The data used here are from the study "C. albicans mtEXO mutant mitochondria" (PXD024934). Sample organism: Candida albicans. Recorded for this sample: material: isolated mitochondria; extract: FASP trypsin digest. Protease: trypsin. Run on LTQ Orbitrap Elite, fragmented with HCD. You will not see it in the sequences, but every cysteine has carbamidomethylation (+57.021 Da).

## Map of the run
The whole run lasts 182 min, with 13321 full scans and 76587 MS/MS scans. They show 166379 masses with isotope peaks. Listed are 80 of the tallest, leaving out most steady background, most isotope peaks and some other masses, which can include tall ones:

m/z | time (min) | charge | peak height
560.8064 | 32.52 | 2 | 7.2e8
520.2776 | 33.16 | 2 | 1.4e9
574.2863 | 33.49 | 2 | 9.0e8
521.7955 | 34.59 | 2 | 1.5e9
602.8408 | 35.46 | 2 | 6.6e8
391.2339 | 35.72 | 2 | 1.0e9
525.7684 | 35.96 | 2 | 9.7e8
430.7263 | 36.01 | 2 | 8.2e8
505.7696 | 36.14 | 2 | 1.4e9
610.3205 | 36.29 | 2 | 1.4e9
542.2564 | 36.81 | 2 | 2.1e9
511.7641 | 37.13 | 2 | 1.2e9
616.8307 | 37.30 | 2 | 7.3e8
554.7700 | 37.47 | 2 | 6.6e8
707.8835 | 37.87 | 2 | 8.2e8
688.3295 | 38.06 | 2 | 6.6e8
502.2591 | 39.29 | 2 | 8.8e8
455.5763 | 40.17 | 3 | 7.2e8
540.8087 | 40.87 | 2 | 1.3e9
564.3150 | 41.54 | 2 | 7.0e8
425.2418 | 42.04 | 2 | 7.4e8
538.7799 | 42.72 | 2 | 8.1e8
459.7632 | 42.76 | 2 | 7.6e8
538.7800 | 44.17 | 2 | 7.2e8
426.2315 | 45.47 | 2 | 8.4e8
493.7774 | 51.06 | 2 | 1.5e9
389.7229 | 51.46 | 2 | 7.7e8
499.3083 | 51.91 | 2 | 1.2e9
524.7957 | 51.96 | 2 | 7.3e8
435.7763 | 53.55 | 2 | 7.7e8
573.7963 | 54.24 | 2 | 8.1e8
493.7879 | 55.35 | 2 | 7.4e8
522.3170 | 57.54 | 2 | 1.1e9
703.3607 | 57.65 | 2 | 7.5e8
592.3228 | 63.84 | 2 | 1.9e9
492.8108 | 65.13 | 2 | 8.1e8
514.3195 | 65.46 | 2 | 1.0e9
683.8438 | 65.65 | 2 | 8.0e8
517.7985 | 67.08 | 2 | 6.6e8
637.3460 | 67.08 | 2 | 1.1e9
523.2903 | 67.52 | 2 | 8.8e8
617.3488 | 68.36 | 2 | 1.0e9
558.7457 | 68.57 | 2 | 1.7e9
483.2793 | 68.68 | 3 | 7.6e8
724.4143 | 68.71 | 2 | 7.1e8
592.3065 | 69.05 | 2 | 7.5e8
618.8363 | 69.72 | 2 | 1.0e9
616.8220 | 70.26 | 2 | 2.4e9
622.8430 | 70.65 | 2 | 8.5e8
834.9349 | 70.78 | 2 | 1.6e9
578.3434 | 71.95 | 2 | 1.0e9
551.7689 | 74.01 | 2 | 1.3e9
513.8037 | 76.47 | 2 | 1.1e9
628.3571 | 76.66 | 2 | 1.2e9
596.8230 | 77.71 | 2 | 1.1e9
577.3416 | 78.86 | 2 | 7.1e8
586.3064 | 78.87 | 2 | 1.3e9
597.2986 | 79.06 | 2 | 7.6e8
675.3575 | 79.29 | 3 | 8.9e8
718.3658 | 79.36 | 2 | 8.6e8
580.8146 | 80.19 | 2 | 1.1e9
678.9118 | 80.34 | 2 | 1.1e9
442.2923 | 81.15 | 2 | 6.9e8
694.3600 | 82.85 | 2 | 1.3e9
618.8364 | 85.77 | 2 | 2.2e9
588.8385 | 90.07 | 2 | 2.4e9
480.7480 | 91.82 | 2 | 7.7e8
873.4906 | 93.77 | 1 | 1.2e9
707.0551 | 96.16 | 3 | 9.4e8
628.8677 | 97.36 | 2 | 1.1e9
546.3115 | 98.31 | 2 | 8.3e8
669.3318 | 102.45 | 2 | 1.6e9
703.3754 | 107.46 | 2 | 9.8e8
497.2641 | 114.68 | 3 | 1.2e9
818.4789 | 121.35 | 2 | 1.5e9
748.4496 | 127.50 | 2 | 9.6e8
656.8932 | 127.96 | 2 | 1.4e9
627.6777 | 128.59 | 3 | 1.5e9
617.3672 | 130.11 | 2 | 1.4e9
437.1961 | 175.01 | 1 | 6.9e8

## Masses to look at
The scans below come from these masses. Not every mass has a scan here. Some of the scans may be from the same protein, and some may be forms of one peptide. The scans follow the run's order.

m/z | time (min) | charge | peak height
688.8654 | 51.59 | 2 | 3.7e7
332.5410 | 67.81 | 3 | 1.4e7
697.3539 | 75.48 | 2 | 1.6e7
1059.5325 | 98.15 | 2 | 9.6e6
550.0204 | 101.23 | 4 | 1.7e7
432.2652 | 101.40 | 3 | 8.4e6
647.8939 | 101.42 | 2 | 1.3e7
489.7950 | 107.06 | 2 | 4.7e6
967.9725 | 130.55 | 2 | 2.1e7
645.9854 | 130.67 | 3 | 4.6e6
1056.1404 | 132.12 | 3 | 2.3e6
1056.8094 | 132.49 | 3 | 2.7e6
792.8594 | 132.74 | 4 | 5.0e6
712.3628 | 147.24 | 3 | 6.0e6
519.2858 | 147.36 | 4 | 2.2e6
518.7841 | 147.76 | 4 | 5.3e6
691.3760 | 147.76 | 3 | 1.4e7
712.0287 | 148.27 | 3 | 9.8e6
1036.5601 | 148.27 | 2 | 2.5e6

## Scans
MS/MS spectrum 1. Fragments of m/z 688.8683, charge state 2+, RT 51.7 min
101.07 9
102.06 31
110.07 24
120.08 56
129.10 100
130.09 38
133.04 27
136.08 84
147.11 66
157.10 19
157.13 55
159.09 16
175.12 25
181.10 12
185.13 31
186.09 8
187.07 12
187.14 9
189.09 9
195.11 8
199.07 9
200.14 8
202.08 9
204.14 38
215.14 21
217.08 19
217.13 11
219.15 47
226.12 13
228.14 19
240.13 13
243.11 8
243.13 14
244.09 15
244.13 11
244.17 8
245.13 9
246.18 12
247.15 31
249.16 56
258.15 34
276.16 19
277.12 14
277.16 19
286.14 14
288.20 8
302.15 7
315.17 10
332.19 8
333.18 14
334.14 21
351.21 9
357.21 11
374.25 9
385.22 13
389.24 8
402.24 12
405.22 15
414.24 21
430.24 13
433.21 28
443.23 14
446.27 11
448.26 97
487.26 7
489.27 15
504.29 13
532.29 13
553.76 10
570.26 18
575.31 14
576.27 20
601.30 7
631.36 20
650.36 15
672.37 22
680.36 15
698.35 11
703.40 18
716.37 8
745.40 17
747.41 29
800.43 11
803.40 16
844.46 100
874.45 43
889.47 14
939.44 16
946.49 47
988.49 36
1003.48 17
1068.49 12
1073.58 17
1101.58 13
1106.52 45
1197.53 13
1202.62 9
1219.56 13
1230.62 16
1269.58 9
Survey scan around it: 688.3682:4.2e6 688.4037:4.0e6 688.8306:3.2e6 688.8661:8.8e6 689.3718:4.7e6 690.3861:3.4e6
Annotation:
y1 147.11
y2 276.16
y3 389.24
b3 385.22
b4 532.29
b5 631.36
b6 745.40
b7 874.45
b8 988.49
b9 1101.58
b10 1230.62
y1-H2O 129.10
y1-NH3 130.09
y2-H2O 258.15
y10-H2O 1202.62
a4 504.29
a9 1073.58
p-NH3++ 680.36
E immonium 102.06
F immonium 120.08
Proposed peptide: RVEFVNENLEK, 99%
Protein: DNA-directed RNA polymerase (RPO41, A0A1D8PCA4)

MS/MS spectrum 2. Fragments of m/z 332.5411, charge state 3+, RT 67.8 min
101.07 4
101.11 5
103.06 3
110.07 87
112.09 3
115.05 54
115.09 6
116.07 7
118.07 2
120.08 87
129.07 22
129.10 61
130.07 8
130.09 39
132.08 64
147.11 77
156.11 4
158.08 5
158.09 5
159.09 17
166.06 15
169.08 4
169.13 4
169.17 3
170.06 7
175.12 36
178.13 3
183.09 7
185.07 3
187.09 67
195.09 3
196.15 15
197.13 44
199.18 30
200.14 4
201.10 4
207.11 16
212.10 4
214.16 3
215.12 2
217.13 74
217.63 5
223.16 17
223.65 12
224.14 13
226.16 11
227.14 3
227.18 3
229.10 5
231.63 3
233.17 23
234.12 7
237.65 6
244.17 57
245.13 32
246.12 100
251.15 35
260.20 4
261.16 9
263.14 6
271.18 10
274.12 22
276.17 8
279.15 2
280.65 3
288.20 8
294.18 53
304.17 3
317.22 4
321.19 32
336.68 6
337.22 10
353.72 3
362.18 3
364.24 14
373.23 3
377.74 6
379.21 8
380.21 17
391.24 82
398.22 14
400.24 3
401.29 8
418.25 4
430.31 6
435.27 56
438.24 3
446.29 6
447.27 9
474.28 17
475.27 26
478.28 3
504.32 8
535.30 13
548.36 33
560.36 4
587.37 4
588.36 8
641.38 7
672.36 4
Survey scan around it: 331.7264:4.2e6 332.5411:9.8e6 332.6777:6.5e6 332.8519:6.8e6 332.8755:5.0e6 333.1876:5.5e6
Annotation:
y1 147.11
y2 244.17
y3 391.24
y4 504.32
y5 641.38
y5++ 321.19
y6++ 377.74
y1-H2O 129.10
y1-NH3 130.09
y2-H2O 226.16
y2-NH3 227.14
y3-H2O 373.23
b2-H2O 224.14
b3-H2O 337.22
b4-H2O 474.28
b4-NH3 475.27
b4-H2O++ 237.65
b5-H2O 587.37
b5-NH3 588.36
a1 101.07
a2 214.16
int(IIH) 364.24
int(HLF) 398.22
K immonium 101.11
H immonium 110.07
F immonium 120.08
Proposed peptide: QIIHLFPK, 99%
Protein: DNA-directed RNA polymerase (RPO41, A0A1D8PCA4)

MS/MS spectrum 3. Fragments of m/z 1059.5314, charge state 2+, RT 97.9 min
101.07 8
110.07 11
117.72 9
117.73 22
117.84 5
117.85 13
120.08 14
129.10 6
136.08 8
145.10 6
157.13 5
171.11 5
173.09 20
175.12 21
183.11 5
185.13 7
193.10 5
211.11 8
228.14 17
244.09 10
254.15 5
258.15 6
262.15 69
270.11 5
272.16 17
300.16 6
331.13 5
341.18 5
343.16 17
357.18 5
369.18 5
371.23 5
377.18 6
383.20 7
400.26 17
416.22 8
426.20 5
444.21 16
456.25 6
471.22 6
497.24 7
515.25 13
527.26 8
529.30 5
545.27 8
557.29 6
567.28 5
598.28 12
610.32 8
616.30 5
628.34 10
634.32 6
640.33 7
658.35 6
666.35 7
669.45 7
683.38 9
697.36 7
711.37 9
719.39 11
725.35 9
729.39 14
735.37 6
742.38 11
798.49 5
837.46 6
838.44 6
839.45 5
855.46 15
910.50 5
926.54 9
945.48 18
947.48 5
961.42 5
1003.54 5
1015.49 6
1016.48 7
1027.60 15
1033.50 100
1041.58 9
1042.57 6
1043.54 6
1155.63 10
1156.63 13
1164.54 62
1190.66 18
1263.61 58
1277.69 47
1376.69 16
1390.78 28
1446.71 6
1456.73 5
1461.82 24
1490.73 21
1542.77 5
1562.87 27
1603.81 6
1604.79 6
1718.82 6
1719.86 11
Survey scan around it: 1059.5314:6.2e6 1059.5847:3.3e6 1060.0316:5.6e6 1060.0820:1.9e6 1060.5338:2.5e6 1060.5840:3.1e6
Annotation:
y1 175.12
y2 262.15
y3 377.18
y6 634.32
y7 735.37
y10 1033.50
y11 1164.54
y12 1263.61
y13 1376.69
y14 1490.73
y15 1603.81
b2 173.09
b3 272.16
b5 515.25
b6 628.34
b7 742.38
b8 855.46
y10-H2O 1015.49
b3-H2O 254.15
b4-NH3 383.20
b5-H2O 497.24
b6-H2O 610.32
b7-NH3 725.35
b8-H2O 837.46
b8-NH3 838.44
a2 145.10
int(AV) 171.11
int(VQ) 228.14
int(QD) 244.09
int(SAV) 258.15
int(VQD) 343.16
int(QDL) 357.18
int(VQDL) 456.25
int(QDLN) 471.22
Q immonium 101.07
y10-H2O M+1 1016.48
Proposed peptide: TAVQDLNIVMPSNTSAVDSR, 99%
Protein: DNA-directed RNA polymerase (RPO41, A0A1D8PCA4)

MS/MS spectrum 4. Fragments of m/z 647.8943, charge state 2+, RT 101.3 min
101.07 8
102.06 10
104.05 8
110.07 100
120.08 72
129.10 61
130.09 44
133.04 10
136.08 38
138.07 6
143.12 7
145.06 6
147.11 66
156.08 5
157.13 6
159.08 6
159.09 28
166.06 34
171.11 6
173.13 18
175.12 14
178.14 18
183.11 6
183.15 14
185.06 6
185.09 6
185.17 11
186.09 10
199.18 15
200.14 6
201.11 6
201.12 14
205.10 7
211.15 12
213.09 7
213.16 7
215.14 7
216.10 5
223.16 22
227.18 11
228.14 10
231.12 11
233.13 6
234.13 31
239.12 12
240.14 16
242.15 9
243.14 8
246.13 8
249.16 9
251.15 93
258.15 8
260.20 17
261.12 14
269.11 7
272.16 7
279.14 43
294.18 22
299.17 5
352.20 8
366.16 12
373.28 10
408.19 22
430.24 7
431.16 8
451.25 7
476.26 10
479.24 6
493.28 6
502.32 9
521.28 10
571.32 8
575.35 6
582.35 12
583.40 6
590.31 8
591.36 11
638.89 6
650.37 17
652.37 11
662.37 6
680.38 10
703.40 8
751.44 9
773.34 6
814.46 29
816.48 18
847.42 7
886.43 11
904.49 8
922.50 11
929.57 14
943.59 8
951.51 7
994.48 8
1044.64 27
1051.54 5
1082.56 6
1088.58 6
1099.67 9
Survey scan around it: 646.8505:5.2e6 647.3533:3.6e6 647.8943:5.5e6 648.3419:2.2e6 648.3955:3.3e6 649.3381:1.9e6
Annotation:
y1 147.11
y2 260.20
y3 373.28
y4 502.32
y8 943.59
y9 1044.64
y10++ 591.36
b2 251.15
b3 352.20
b6 680.38
b8 922.50
y1-H2O 129.10
y1-NH3 130.09
y10-H2O++ 582.35
b6-H2O 662.37
b8-H2O 904.49
a2 223.16
p-H2O++ 638.89
E immonium 102.06
H immonium 110.07
Proposed peptide: LHTTNLIELLK, 99%
Protein: DNA-directed RNA polymerase (RPO41, A0A1D8PCA4)
Apparently also in the isolation window: LPMHPYFIFK (2+, m/z 646.85): b2 211.15, y2 294.18, b4 479.24, y6 814.46, y7 951.51, y8 1082.56

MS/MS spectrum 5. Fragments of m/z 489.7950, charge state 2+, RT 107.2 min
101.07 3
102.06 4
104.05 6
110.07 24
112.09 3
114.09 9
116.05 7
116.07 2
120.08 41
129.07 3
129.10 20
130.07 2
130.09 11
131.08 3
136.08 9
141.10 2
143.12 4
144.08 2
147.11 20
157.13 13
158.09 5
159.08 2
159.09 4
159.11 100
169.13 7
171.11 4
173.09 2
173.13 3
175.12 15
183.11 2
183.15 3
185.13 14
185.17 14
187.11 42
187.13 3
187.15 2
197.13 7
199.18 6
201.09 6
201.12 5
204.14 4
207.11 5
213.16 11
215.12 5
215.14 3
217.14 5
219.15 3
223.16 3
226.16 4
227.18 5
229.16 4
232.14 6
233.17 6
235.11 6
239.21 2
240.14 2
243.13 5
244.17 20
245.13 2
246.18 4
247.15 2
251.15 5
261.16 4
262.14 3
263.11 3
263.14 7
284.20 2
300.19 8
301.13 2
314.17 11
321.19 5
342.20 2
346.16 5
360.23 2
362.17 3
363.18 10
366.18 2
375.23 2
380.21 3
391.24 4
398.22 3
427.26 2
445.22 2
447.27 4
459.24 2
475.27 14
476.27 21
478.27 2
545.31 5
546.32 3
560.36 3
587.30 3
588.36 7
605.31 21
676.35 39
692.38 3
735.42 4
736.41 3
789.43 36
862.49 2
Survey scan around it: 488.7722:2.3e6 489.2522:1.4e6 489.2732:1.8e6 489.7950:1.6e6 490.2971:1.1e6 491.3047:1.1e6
Compared with scan 2, the neutral mass is about 17.03 Da lighter. Shared peaks include that scan's y1, y2, y3 and y5++.
Annotation:
y1 147.11
y2 244.17
y3 391.24
y5++ 321.19
b4 475.27
b5 588.36
b6 735.42
y1-H2O 129.10
y1-NH3 130.09
y2-H2O 226.16
b2-H2O 207.11
a2 197.13
a4 447.27
a5 560.36
int(HLF) 398.22
Q immonium 101.07
H immonium 110.07
F immonium 120.08
Proposed peptide: [-17.0265]-QIIHLFPK, 99%
Protein: DNA-directed RNA polymerase (RPO41, A0A1D8PCA4)
Apparently also in the isolation window: SVLAELMGR (2+, m/z 488.27): y1 175.12, b2 187.11, y2 232.14, b3 300.19, y3 363.18, y4 476.27, y5 605.31, y6 676.35, y7 789.43

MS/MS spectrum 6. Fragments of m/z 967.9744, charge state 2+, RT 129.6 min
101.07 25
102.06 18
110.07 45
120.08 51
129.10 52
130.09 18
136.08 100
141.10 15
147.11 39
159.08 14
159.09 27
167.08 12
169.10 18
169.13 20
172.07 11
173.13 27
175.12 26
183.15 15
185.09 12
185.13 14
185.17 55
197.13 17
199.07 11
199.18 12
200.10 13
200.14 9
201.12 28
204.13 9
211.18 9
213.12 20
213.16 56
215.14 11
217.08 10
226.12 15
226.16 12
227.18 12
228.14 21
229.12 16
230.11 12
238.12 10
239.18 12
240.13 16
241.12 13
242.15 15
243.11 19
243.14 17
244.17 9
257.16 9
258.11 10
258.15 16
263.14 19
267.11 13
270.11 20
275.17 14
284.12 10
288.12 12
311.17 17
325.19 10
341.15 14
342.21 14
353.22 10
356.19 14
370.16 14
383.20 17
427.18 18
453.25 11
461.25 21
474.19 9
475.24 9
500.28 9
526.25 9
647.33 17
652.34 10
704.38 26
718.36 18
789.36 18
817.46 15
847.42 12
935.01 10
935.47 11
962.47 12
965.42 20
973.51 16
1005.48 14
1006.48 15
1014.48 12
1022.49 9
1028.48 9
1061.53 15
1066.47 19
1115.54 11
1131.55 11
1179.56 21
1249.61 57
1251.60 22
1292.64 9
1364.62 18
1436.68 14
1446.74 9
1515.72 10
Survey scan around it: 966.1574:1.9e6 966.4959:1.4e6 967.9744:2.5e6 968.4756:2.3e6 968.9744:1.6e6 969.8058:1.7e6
Annotation:
y1 147.11
y2 275.17
y3 461.25
y4 647.33
y5 718.36
y8 1005.48
y10 1249.61
y11 1364.62
b2 213.16
b3 342.21
y1-H2O 129.10
y1-NH3 130.09
y2-H2O 257.16
y2-NH3 258.15
a2 185.17
int(SAA) 230.11
int(AAD) 258.11
int(ESA-H2O) 270.11
int(ADP) 284.12
int(ESA) 288.12
Q immonium 101.07
E immonium 102.06
F immonium 120.08
W immonium 159.09
y8 M+1 1006.48
Proposed peptide: VLESAADPFATDAWWQK, 99%
Protein: DNA-directed RNA polymerase (RPO41, A0A1D8PCA4)

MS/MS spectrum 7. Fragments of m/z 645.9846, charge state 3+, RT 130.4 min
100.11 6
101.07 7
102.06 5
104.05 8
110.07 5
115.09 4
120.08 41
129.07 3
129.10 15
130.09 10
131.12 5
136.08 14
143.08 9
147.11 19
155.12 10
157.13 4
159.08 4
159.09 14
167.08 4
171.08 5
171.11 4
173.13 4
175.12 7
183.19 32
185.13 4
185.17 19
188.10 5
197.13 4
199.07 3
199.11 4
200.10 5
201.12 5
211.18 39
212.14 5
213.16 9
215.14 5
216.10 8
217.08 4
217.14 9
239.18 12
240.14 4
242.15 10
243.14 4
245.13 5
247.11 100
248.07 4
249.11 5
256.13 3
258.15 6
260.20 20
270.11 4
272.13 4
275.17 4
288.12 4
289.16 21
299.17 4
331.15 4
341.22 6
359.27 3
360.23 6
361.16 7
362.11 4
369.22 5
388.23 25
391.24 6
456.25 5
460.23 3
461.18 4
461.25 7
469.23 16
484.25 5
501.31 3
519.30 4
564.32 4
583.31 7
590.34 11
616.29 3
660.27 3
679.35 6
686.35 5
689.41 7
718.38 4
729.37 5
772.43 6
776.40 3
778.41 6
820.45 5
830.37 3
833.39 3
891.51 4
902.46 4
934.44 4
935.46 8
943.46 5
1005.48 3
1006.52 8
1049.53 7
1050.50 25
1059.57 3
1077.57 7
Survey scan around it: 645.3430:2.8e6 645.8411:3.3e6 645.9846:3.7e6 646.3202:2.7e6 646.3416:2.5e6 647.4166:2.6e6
Annotation:
y1 147.11
y2 275.17
y3 461.25
y5 718.38
y6 833.39
y7 934.44
y8 1005.48
b2 213.16
b7 686.35
y1-H2O 129.10
y1-NH3 130.09
y2-NH3 258.15
y10-H2O++ 616.29
a2 185.17
Q immonium 101.07
E immonium 102.06
F immonium 120.08
W immonium 159.09
Proposed peptide: VLESAADPFATDAWWQK isolated at M+1, 95%
Protein: DNA-directed RNA polymerase (RPO41, A0A1D8PCA4)

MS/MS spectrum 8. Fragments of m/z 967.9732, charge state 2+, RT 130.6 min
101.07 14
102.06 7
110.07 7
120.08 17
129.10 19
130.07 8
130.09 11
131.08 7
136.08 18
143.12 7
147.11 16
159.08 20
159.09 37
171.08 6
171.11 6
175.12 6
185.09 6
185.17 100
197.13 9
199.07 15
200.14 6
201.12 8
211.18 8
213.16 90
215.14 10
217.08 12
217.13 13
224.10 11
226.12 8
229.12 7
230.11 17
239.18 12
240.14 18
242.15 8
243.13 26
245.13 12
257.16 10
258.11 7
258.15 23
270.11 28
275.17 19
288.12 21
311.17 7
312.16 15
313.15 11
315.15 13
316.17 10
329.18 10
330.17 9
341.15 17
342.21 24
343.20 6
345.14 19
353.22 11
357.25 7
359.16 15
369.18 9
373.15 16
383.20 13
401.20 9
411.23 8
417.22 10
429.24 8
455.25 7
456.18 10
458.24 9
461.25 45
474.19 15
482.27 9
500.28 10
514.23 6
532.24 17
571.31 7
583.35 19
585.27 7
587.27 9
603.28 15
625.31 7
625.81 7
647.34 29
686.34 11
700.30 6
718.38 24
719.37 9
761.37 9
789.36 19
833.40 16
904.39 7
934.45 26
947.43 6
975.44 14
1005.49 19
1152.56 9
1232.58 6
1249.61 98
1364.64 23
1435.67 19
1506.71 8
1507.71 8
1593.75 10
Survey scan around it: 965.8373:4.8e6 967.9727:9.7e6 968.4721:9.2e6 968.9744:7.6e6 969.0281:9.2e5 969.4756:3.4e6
Same precursor as scan 6. The peaks in common include scan 6's b3, y1, y2, y3, y4, y8, y10 and y11.
Annotation:
y1 147.11
y2 275.17
y3 461.25
y4 647.34
y6 833.40
y7 934.45
y8 1005.49
y9 1152.56
y10 1249.61
y10++ 625.31
y11 1364.64
y12 1435.67
y13 1506.71
y14 1593.75
b2 213.16
b3 342.21
b4 429.24
b5 500.28
b6 571.31
b7 686.34
y1-H2O 129.10
y1-NH3 130.09
y2-H2O 257.16
y2-NH3 258.15
y10-NH3 1232.58
b4-H2O 411.23
b5-H2O 482.27
a2 185.17
int(SA-CO) 131.08
int(SA) 159.08
int(ES-H2O) 199.07
int(LE-CO) 215.14
int(ES) 217.08
int(PF-CO) 217.13
int(SAA) 230.11
int(LE) 243.13
int(PF) 245.13
int(AAD) 258.11
int(ESA-H2O) 270.11
int(ESA) 288.12
int(LES-H2O) 312.16
int(WQ) 315.15
int(LES) 330.17
int(SAAD) 345.14
int(ESAA) 359.16
int(DAW) 373.15
int(LESA) 401.20
int(PFAT) 417.22
int(PFATD) 532.24
int(PFATDA) 603.28
Q immonium 101.07
E immonium 102.06
F immonium 120.08
W immonium 159.09
y10++ M+1 625.81
y13 M+1 1507.71
Proposed peptide: VLESAADPFATDAWWQK, 99%
Protein: DNA-directed RNA polymerase (RPO41, A0A1D8PCA4)

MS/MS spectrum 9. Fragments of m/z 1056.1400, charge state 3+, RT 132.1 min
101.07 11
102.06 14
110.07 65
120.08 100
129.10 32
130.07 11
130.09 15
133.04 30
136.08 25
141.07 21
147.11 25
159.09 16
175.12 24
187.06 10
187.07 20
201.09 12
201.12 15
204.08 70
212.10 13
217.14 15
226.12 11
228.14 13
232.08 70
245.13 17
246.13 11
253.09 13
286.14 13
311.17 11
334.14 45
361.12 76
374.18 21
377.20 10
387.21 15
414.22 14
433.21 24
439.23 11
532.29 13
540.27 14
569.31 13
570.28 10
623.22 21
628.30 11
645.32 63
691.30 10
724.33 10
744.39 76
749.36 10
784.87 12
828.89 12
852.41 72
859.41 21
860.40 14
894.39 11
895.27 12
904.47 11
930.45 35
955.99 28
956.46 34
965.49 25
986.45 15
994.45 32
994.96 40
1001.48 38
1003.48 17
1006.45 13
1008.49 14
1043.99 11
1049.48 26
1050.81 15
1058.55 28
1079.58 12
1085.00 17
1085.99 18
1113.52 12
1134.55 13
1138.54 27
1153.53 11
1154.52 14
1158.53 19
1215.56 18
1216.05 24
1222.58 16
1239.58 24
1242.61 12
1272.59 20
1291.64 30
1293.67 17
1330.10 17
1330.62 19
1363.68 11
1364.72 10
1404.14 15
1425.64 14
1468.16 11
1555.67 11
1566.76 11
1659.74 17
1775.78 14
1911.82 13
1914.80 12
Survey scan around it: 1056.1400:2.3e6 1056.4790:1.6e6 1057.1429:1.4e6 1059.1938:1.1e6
Annotation:
y1 175.12
y5 645.32
y6 744.39
y7 859.41
y8 930.45
y9 1001.48
y10 1138.54
y11 1239.58
y12 1425.64
y14 1659.74
y18++ 1049.48
y19++ 1085.00
y20++ 1158.53
y21++ 1216.05
y22++ 1272.59
y23++ 1330.10
y25++ 1468.16
b2 232.08
b3 361.12
b5 623.22
y11-NH3 1222.58
a1 133.04
a2 204.08
int(AD) 187.07
int(AE) 201.09
int(PQ) 226.12
int(HD) 253.09
int(ADV) 286.14
int(N[+0.9840]FA) 334.14
Q immonium 101.07
E immonium 102.06
H immonium 110.07
F immonium 120.08
W immonium 159.09
Proposed peptide: CAEFDLN[+0.9840]FASVHDSFWTHAADVPQMNR, 95%
Protein: DNA-directed RNA polymerase (RPO41, A0A1D8PCA4)

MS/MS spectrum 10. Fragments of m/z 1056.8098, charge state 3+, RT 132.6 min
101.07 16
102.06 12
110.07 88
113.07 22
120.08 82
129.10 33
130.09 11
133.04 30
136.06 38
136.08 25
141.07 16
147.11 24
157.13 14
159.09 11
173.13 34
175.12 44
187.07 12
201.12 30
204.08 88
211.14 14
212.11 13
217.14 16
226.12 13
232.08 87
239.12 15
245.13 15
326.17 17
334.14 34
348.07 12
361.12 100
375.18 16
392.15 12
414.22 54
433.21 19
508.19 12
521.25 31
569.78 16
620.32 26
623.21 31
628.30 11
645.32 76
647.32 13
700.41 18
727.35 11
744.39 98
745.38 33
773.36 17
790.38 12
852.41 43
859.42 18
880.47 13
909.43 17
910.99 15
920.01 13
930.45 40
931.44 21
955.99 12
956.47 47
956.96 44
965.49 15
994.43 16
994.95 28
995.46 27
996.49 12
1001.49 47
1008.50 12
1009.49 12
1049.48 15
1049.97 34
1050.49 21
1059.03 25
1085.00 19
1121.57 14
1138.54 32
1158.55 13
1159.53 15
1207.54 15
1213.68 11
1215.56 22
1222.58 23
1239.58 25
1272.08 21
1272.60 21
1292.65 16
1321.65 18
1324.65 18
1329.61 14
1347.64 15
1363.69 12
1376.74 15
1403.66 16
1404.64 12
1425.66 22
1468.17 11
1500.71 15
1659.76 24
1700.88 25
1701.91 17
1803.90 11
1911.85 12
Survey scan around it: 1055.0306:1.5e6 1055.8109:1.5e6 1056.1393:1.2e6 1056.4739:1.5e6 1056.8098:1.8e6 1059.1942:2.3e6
Annotation:
y1 175.12
y5 645.32
y6 744.39
y7 859.42
y8 930.45
y9 1001.49
y10 1138.54
y10++ 569.78
y11 1239.58
y12 1425.66
y14 1659.76
y16 1911.85
y18++ 1049.48
y19++ 1085.00
y20++ 1158.55
y21++ 1215.56
y22++ 1272.08
y23++ 1329.61
b2 232.08
b3 361.12
b4 508.19
b5 623.21
y5-NH3 628.30
y6-NH3 727.35
y11-NH3 1222.58
a1 133.04
a2 204.08
int(AD) 187.07
int(PQ) 226.12
int(TH) 239.12
int(EFD) 392.15
Q immonium 101.07
E immonium 102.06
H immonium 110.07
F immonium 120.08
W immonium 159.09
Proposed peptide: CAEFDLNFASVHDSFWTHAADVPQMNR isolated at M+3, 90%; or CAEFDLN[+0.9840]FASVHDSFWTHAADVPQMNR isolated at M+2, 5%
The 1 Da shift has two readings: isotope or deamidation.
Protein: DNA-directed RNA polymerase (RPO41, A0A1D8PCA4)

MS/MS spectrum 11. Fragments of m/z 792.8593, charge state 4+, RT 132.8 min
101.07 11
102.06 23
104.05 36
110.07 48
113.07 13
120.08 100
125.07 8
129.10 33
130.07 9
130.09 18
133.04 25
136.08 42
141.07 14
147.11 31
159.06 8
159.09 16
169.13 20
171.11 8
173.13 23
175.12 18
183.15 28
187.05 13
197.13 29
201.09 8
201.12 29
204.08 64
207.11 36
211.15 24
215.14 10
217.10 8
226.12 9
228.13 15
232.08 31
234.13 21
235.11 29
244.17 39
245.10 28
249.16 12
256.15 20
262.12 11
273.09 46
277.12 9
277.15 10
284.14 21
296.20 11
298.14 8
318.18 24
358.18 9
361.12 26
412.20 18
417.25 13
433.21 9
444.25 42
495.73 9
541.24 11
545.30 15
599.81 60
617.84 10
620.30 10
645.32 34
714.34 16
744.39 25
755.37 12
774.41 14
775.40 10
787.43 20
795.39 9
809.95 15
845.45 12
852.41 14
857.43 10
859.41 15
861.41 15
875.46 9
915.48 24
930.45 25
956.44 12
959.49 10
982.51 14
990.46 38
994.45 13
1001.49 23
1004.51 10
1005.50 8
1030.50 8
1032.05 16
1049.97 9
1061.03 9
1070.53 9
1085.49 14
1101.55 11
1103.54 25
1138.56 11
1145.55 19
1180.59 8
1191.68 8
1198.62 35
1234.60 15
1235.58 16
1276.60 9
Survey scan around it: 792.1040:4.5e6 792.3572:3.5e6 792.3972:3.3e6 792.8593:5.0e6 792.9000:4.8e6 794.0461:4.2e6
Annotation:
y1 175.12
y5 645.32
y6 744.39
y7 859.41
y8 930.45
y9 1001.49
y10 1138.56
y11++ 620.30
y16++ 956.44
b2 232.08
b3 361.12
a1 133.04
a2 204.08
Q immonium 101.07
E immonium 102.06
M immonium 104.05
H immonium 110.07
F immonium 120.08
W immonium 159.09
Proposed peptide: CAEFDLNFASVHDSFWTHAADVPQMNR isolated at M+3, 80%; or CAEFDLN[+0.9840]FASVHDSFWTHAADVPQMNR isolated at M+2, 5%
The 1 Da shift has two readings: isotope or deamidation.
Protein: DNA-directed RNA polymerase (RPO41, A0A1D8PCA4)

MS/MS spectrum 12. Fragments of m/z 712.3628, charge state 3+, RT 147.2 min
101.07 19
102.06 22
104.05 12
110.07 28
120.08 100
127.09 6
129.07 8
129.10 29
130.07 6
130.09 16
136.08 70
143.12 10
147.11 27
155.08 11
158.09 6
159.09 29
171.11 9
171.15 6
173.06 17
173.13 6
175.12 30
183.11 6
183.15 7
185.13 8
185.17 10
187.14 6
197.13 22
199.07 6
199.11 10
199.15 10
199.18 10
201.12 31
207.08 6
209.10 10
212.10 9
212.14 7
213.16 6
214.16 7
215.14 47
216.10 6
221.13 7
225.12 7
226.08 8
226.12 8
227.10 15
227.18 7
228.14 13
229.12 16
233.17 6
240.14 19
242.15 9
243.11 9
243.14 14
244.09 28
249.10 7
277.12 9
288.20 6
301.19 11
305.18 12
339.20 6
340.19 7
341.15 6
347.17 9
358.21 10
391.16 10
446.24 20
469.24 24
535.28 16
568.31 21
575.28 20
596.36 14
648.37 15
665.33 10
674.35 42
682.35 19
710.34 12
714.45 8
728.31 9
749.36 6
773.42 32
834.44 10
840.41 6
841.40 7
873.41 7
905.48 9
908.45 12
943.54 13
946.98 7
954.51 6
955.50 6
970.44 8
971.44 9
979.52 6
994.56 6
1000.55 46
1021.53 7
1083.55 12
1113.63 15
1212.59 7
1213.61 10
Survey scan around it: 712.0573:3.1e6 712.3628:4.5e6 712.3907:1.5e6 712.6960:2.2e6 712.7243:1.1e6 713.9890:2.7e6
Annotation:
y1 147.11
y3 305.18
y5 535.28
y6 648.37
y7 834.44
y8 905.48
b2 243.14
y1-H2O 129.10
y1-NH3 130.09
y2-NH3 201.12
y4-NH3++ 209.10
b2-H2O 225.12
b8-H2O 970.44
b8-NH3 971.44
a1 102.06
a2 215.14
int(FEN) 391.16
Q immonium 101.07
H immonium 110.07
F immonium 120.08
W immonium 159.09
Proposed peptide: ELFENAHFIQAWLTESAK isolated at M+1, 90%
Protein: DNA-directed RNA polymerase (RPO41, A0A1D8PCA4)

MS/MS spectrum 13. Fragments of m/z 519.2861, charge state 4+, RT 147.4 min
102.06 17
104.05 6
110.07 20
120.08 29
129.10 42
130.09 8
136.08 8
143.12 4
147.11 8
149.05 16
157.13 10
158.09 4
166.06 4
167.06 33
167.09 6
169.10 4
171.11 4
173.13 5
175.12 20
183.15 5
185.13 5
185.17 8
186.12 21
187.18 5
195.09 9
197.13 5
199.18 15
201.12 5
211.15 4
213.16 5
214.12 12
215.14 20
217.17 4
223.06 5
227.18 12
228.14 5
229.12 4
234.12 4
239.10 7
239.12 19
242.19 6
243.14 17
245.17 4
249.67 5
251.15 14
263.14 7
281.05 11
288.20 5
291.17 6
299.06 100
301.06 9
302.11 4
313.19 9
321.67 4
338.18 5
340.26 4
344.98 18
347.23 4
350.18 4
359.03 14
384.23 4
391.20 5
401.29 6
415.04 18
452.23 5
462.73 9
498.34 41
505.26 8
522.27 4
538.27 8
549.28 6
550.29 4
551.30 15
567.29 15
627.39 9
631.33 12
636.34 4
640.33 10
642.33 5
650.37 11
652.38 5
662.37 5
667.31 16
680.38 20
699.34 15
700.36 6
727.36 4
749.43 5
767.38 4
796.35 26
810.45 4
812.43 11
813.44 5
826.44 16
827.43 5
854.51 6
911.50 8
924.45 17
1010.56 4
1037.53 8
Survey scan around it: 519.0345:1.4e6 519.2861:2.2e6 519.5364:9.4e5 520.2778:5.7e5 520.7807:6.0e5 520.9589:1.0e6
Annotation:
y1 175.12
y3 391.20
y4 538.27
y5 667.31
y6 796.35
y7 924.45
y7++ 462.73
y8 1037.53
y10++ 640.33
y13++ 810.45
y15++ 911.50
b2 251.15
b5 567.29
b6 680.38
y1-NH3 158.09
y10-H2O++ 631.33
b5-H2O 549.28
b6-H2O 662.37
E immonium 102.06
H immonium 110.07
F immonium 120.08
Proposed peptide: LHTTNLIELLKEEFSER isolated at M+2, 99%
Protein: DNA-directed RNA polymerase (RPO41, A0A1D8PCA4)

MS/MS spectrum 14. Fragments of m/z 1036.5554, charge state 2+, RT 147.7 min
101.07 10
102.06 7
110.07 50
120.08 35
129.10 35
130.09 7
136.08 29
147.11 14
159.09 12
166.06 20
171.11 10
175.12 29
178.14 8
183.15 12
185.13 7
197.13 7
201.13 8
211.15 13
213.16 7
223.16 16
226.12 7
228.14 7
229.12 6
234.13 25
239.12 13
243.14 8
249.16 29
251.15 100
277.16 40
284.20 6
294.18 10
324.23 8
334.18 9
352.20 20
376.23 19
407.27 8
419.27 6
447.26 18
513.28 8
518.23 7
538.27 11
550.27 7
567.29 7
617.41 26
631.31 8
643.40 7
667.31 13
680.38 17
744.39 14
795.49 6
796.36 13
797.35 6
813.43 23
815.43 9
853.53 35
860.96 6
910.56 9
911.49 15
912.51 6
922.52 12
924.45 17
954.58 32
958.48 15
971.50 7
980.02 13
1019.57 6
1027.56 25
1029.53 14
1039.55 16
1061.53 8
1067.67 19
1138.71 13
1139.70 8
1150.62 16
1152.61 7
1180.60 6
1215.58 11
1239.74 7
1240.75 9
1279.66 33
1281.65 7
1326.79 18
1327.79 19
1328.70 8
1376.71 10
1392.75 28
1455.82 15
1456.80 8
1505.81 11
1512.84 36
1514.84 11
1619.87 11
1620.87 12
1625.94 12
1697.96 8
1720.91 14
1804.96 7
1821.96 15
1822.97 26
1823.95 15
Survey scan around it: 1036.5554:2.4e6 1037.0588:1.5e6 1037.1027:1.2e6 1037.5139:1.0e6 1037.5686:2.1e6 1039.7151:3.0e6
Relative to scan 4, the neutral mass is about 777.32 Da heavier. Shared peaks include scan 4's b2, b3, b6 and b8. Shifted by that mass: that scan's y1 to 924.45 (y7 here), y3 to 1150.62 (y9 here), y4 to 1279.66 (y10 here), y8 to 1720.91 (y14 here), y9 to 1821.96 (y15 here).
Annotation:
y1 175.12
y4 538.27
y5 667.31
y6 796.36
y7 924.45
y9 1150.62
y10 1279.66
y11 1392.75
y12 1505.81
y13 1619.87
y14 1720.91
y14++ 860.96
y15 1821.96
y15++ 911.49
y16++ 980.02
b2 251.15
b3 352.20
b5 567.29
b6 680.38
b8 922.52
y15-NH3 1804.96
y16-NH3++ 971.50
b5-NH3 550.27
a2 223.16
p-H2O++ 1027.56
E immonium 102.06
H immonium 110.07
F immonium 120.08
y13 M+1 1620.87
y15 M+1 1822.97
Proposed peptide: LHTTNLIELLKEEFSER, 99%
Protein: DNA-directed RNA polymerase (RPO41, A0A1D8PCA4)

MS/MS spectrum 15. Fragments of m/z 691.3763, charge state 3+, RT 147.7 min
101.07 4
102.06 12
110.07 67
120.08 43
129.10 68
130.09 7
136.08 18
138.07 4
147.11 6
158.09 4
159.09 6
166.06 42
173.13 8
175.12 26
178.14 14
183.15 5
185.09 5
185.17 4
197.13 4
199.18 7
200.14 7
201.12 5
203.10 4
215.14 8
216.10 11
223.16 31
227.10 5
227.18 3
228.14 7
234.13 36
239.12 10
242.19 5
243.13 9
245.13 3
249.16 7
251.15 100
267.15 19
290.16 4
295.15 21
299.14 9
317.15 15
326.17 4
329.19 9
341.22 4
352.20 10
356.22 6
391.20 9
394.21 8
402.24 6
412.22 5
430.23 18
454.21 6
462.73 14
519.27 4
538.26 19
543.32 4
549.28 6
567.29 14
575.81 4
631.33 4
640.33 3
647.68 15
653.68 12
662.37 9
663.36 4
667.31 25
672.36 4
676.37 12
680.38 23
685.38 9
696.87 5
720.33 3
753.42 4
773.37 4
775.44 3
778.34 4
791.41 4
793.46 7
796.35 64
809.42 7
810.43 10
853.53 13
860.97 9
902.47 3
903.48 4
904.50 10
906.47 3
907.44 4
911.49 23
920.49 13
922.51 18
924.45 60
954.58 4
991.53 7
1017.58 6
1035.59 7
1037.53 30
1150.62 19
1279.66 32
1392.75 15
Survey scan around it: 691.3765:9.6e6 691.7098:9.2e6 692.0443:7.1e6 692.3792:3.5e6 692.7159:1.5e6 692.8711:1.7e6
The same neutral mass as scan 14, at another charge and at about the same time. The peaks in common include scan 14's y5, y6, y7, y9, y10, y11, y14++ and y15++.
Annotation:
y1 175.12
y3 391.20
y4 538.26
y5 667.31
y6 796.35
y7 924.45
y7++ 462.73
y8 1037.53
y8++ 519.27
y9 1150.62
y9++ 575.81
y10 1279.66
y10++ 640.33
y11 1392.75
y11++ 696.87
y12++ 753.42
y13++ 810.43
y14++ 860.97
y15++ 911.49
y16+++ 653.68
b2 251.15
b3 352.20
b5 567.29
b6 680.38
b7 793.46
b8 922.51
b9 1035.59
y1-NH3 158.09
y6-H2O 778.34
y7-NH3++ 454.21
y10-H2O++ 631.33
b5-H2O 549.28
b6-H2O 662.37
b8-H2O 904.50
b9-H2O 1017.58
a2 223.16
p-H2O+++ 685.38
int(TT-H2O) 185.09
int(LI-CO) 199.18
int(NL-CO) 200.14
int(TT) 203.10
int(IE-CO) 215.14
int(TN) 216.10
int(LI) 227.18
int(NL) 228.14
int(HT) 239.12
int(LK) 242.19
int(IE) 243.13
int(TTN-H2O) 299.14
int(TTN) 317.15
int(TNL) 329.19
int(NLI) 341.22
int(LIE) 356.22
int(TTNL) 430.23
E immonium 102.06
H immonium 110.07
F immonium 120.08
Proposed peptide: LHTTNLIELLKEEFSER, 99%
Protein: DNA-directed RNA polymerase (RPO41, A0A1D8PCA4)

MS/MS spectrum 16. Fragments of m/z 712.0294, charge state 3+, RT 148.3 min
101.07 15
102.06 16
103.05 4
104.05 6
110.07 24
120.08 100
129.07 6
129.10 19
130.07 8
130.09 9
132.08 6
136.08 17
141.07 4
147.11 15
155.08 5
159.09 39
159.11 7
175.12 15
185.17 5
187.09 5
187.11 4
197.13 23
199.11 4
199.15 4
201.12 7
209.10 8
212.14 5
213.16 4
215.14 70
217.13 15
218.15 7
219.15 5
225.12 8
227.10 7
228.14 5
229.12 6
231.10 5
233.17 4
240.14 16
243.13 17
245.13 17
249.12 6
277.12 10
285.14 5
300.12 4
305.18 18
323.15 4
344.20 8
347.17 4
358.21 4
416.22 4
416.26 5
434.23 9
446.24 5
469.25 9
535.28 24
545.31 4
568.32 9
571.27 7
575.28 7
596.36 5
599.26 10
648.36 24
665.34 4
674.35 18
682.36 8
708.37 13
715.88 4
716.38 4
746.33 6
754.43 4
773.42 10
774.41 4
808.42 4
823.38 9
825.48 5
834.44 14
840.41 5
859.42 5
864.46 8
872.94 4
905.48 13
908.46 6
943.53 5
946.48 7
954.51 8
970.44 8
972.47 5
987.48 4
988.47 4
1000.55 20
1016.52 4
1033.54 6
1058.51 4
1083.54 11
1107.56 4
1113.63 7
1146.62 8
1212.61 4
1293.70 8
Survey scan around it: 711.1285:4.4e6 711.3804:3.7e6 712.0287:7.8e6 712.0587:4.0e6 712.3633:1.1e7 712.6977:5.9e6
Annotation:
y1 147.11
y2 218.15
y3 305.18
y4 434.23
y5 535.28
y6 648.36
y7 834.44
y8 905.48
y9 1033.54
y10 1146.62
y11 1293.70
y12++ 715.88
y14++ 808.42
y15++ 872.94
y16++ 946.48
b2 243.13
b8 988.47
y1-H2O 129.10
y1-NH3 130.09
y2-NH3 201.12
y4-H2O 416.22
y4-NH3++ 209.10
y9-NH3 1016.52
b2-H2O 225.12
b7-H2O 823.38
b8-H2O 970.44
b9-H2O 1083.54
a1 102.06
a2 215.14
int(TE) 231.10
int(FE-CO) 249.12
int(FE) 277.12
int(HF) 285.14
int(NAH) 323.15
Q immonium 101.07
H immonium 110.07
F immonium 120.08
W immonium 159.09
y12++ M+1 716.38
Proposed peptide: ELFENAHFIQAWLTESAK, 99%
Protein: DNA-directed RNA polymerase (RPO41, A0A1D8PCA4)
Apparently also in the isolation window: VSPFVVGVIDAEKHELQEGVYELQR (4+, m/z 711.13): y1 175.12, b2 187.11, y3 416.26, y4 545.31, y5 708.37, y7 864.46

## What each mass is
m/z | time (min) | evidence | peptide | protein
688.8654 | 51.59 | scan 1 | RVEFVNENLEK | RPO41
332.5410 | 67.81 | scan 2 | QIIHLFPK | RPO41
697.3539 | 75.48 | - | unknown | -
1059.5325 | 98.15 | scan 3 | TAVQDLNIVMPSNTSAVDSR | RPO41
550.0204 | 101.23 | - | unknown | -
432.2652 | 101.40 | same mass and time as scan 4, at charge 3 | LHTTNLIELLK | RPO41
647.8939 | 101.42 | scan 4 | LHTTNLIELLK | RPO41
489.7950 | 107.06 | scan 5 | [-17.0265]-QIIHLFPK | RPO41
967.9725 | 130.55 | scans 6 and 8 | VLESAADPFATDAWWQK | RPO41
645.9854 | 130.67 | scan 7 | VLESAADPFATDAWWQK isolated at M+1 | RPO41
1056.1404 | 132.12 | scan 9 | CAEFDLN[+0.9840]FASVHDSFWTHAADVPQMNR | RPO41
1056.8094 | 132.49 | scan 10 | CAEFDLNFASVHDSFWTHAADVPQMNR isolated at M+3 | RPO41
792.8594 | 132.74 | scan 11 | CAEFDLNFASVHDSFWTHAADVPQMNR isolated at M+3 (uncertain) | RPO41
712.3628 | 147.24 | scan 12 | ELFENAHFIQAWLTESAK isolated at M+1 | RPO41
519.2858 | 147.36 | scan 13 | LHTTNLIELLKEEFSER isolated at M+2 | RPO41
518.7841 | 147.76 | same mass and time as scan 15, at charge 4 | LHTTNLIELLKEEFSER | RPO41
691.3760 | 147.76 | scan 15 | LHTTNLIELLKEEFSER | RPO41
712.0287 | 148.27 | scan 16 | ELFENAHFIQAWLTESAK | RPO41
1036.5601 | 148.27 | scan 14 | LHTTNLIELLKEEFSER | RPO41

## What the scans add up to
- Scans 1, 2, 3, 4, 5, 6, 7, 8, 9, 10, 11, 12, 13, 14, 15 and 16: 8 peptides of DNA-directed RNA polymerase (RPO41, A0A1D8PCA4). These scans cover residues 839-866, 992-999, 1020-1037, 1085-1104, 1130-1156 and 1165-1181 of its 1300 residues.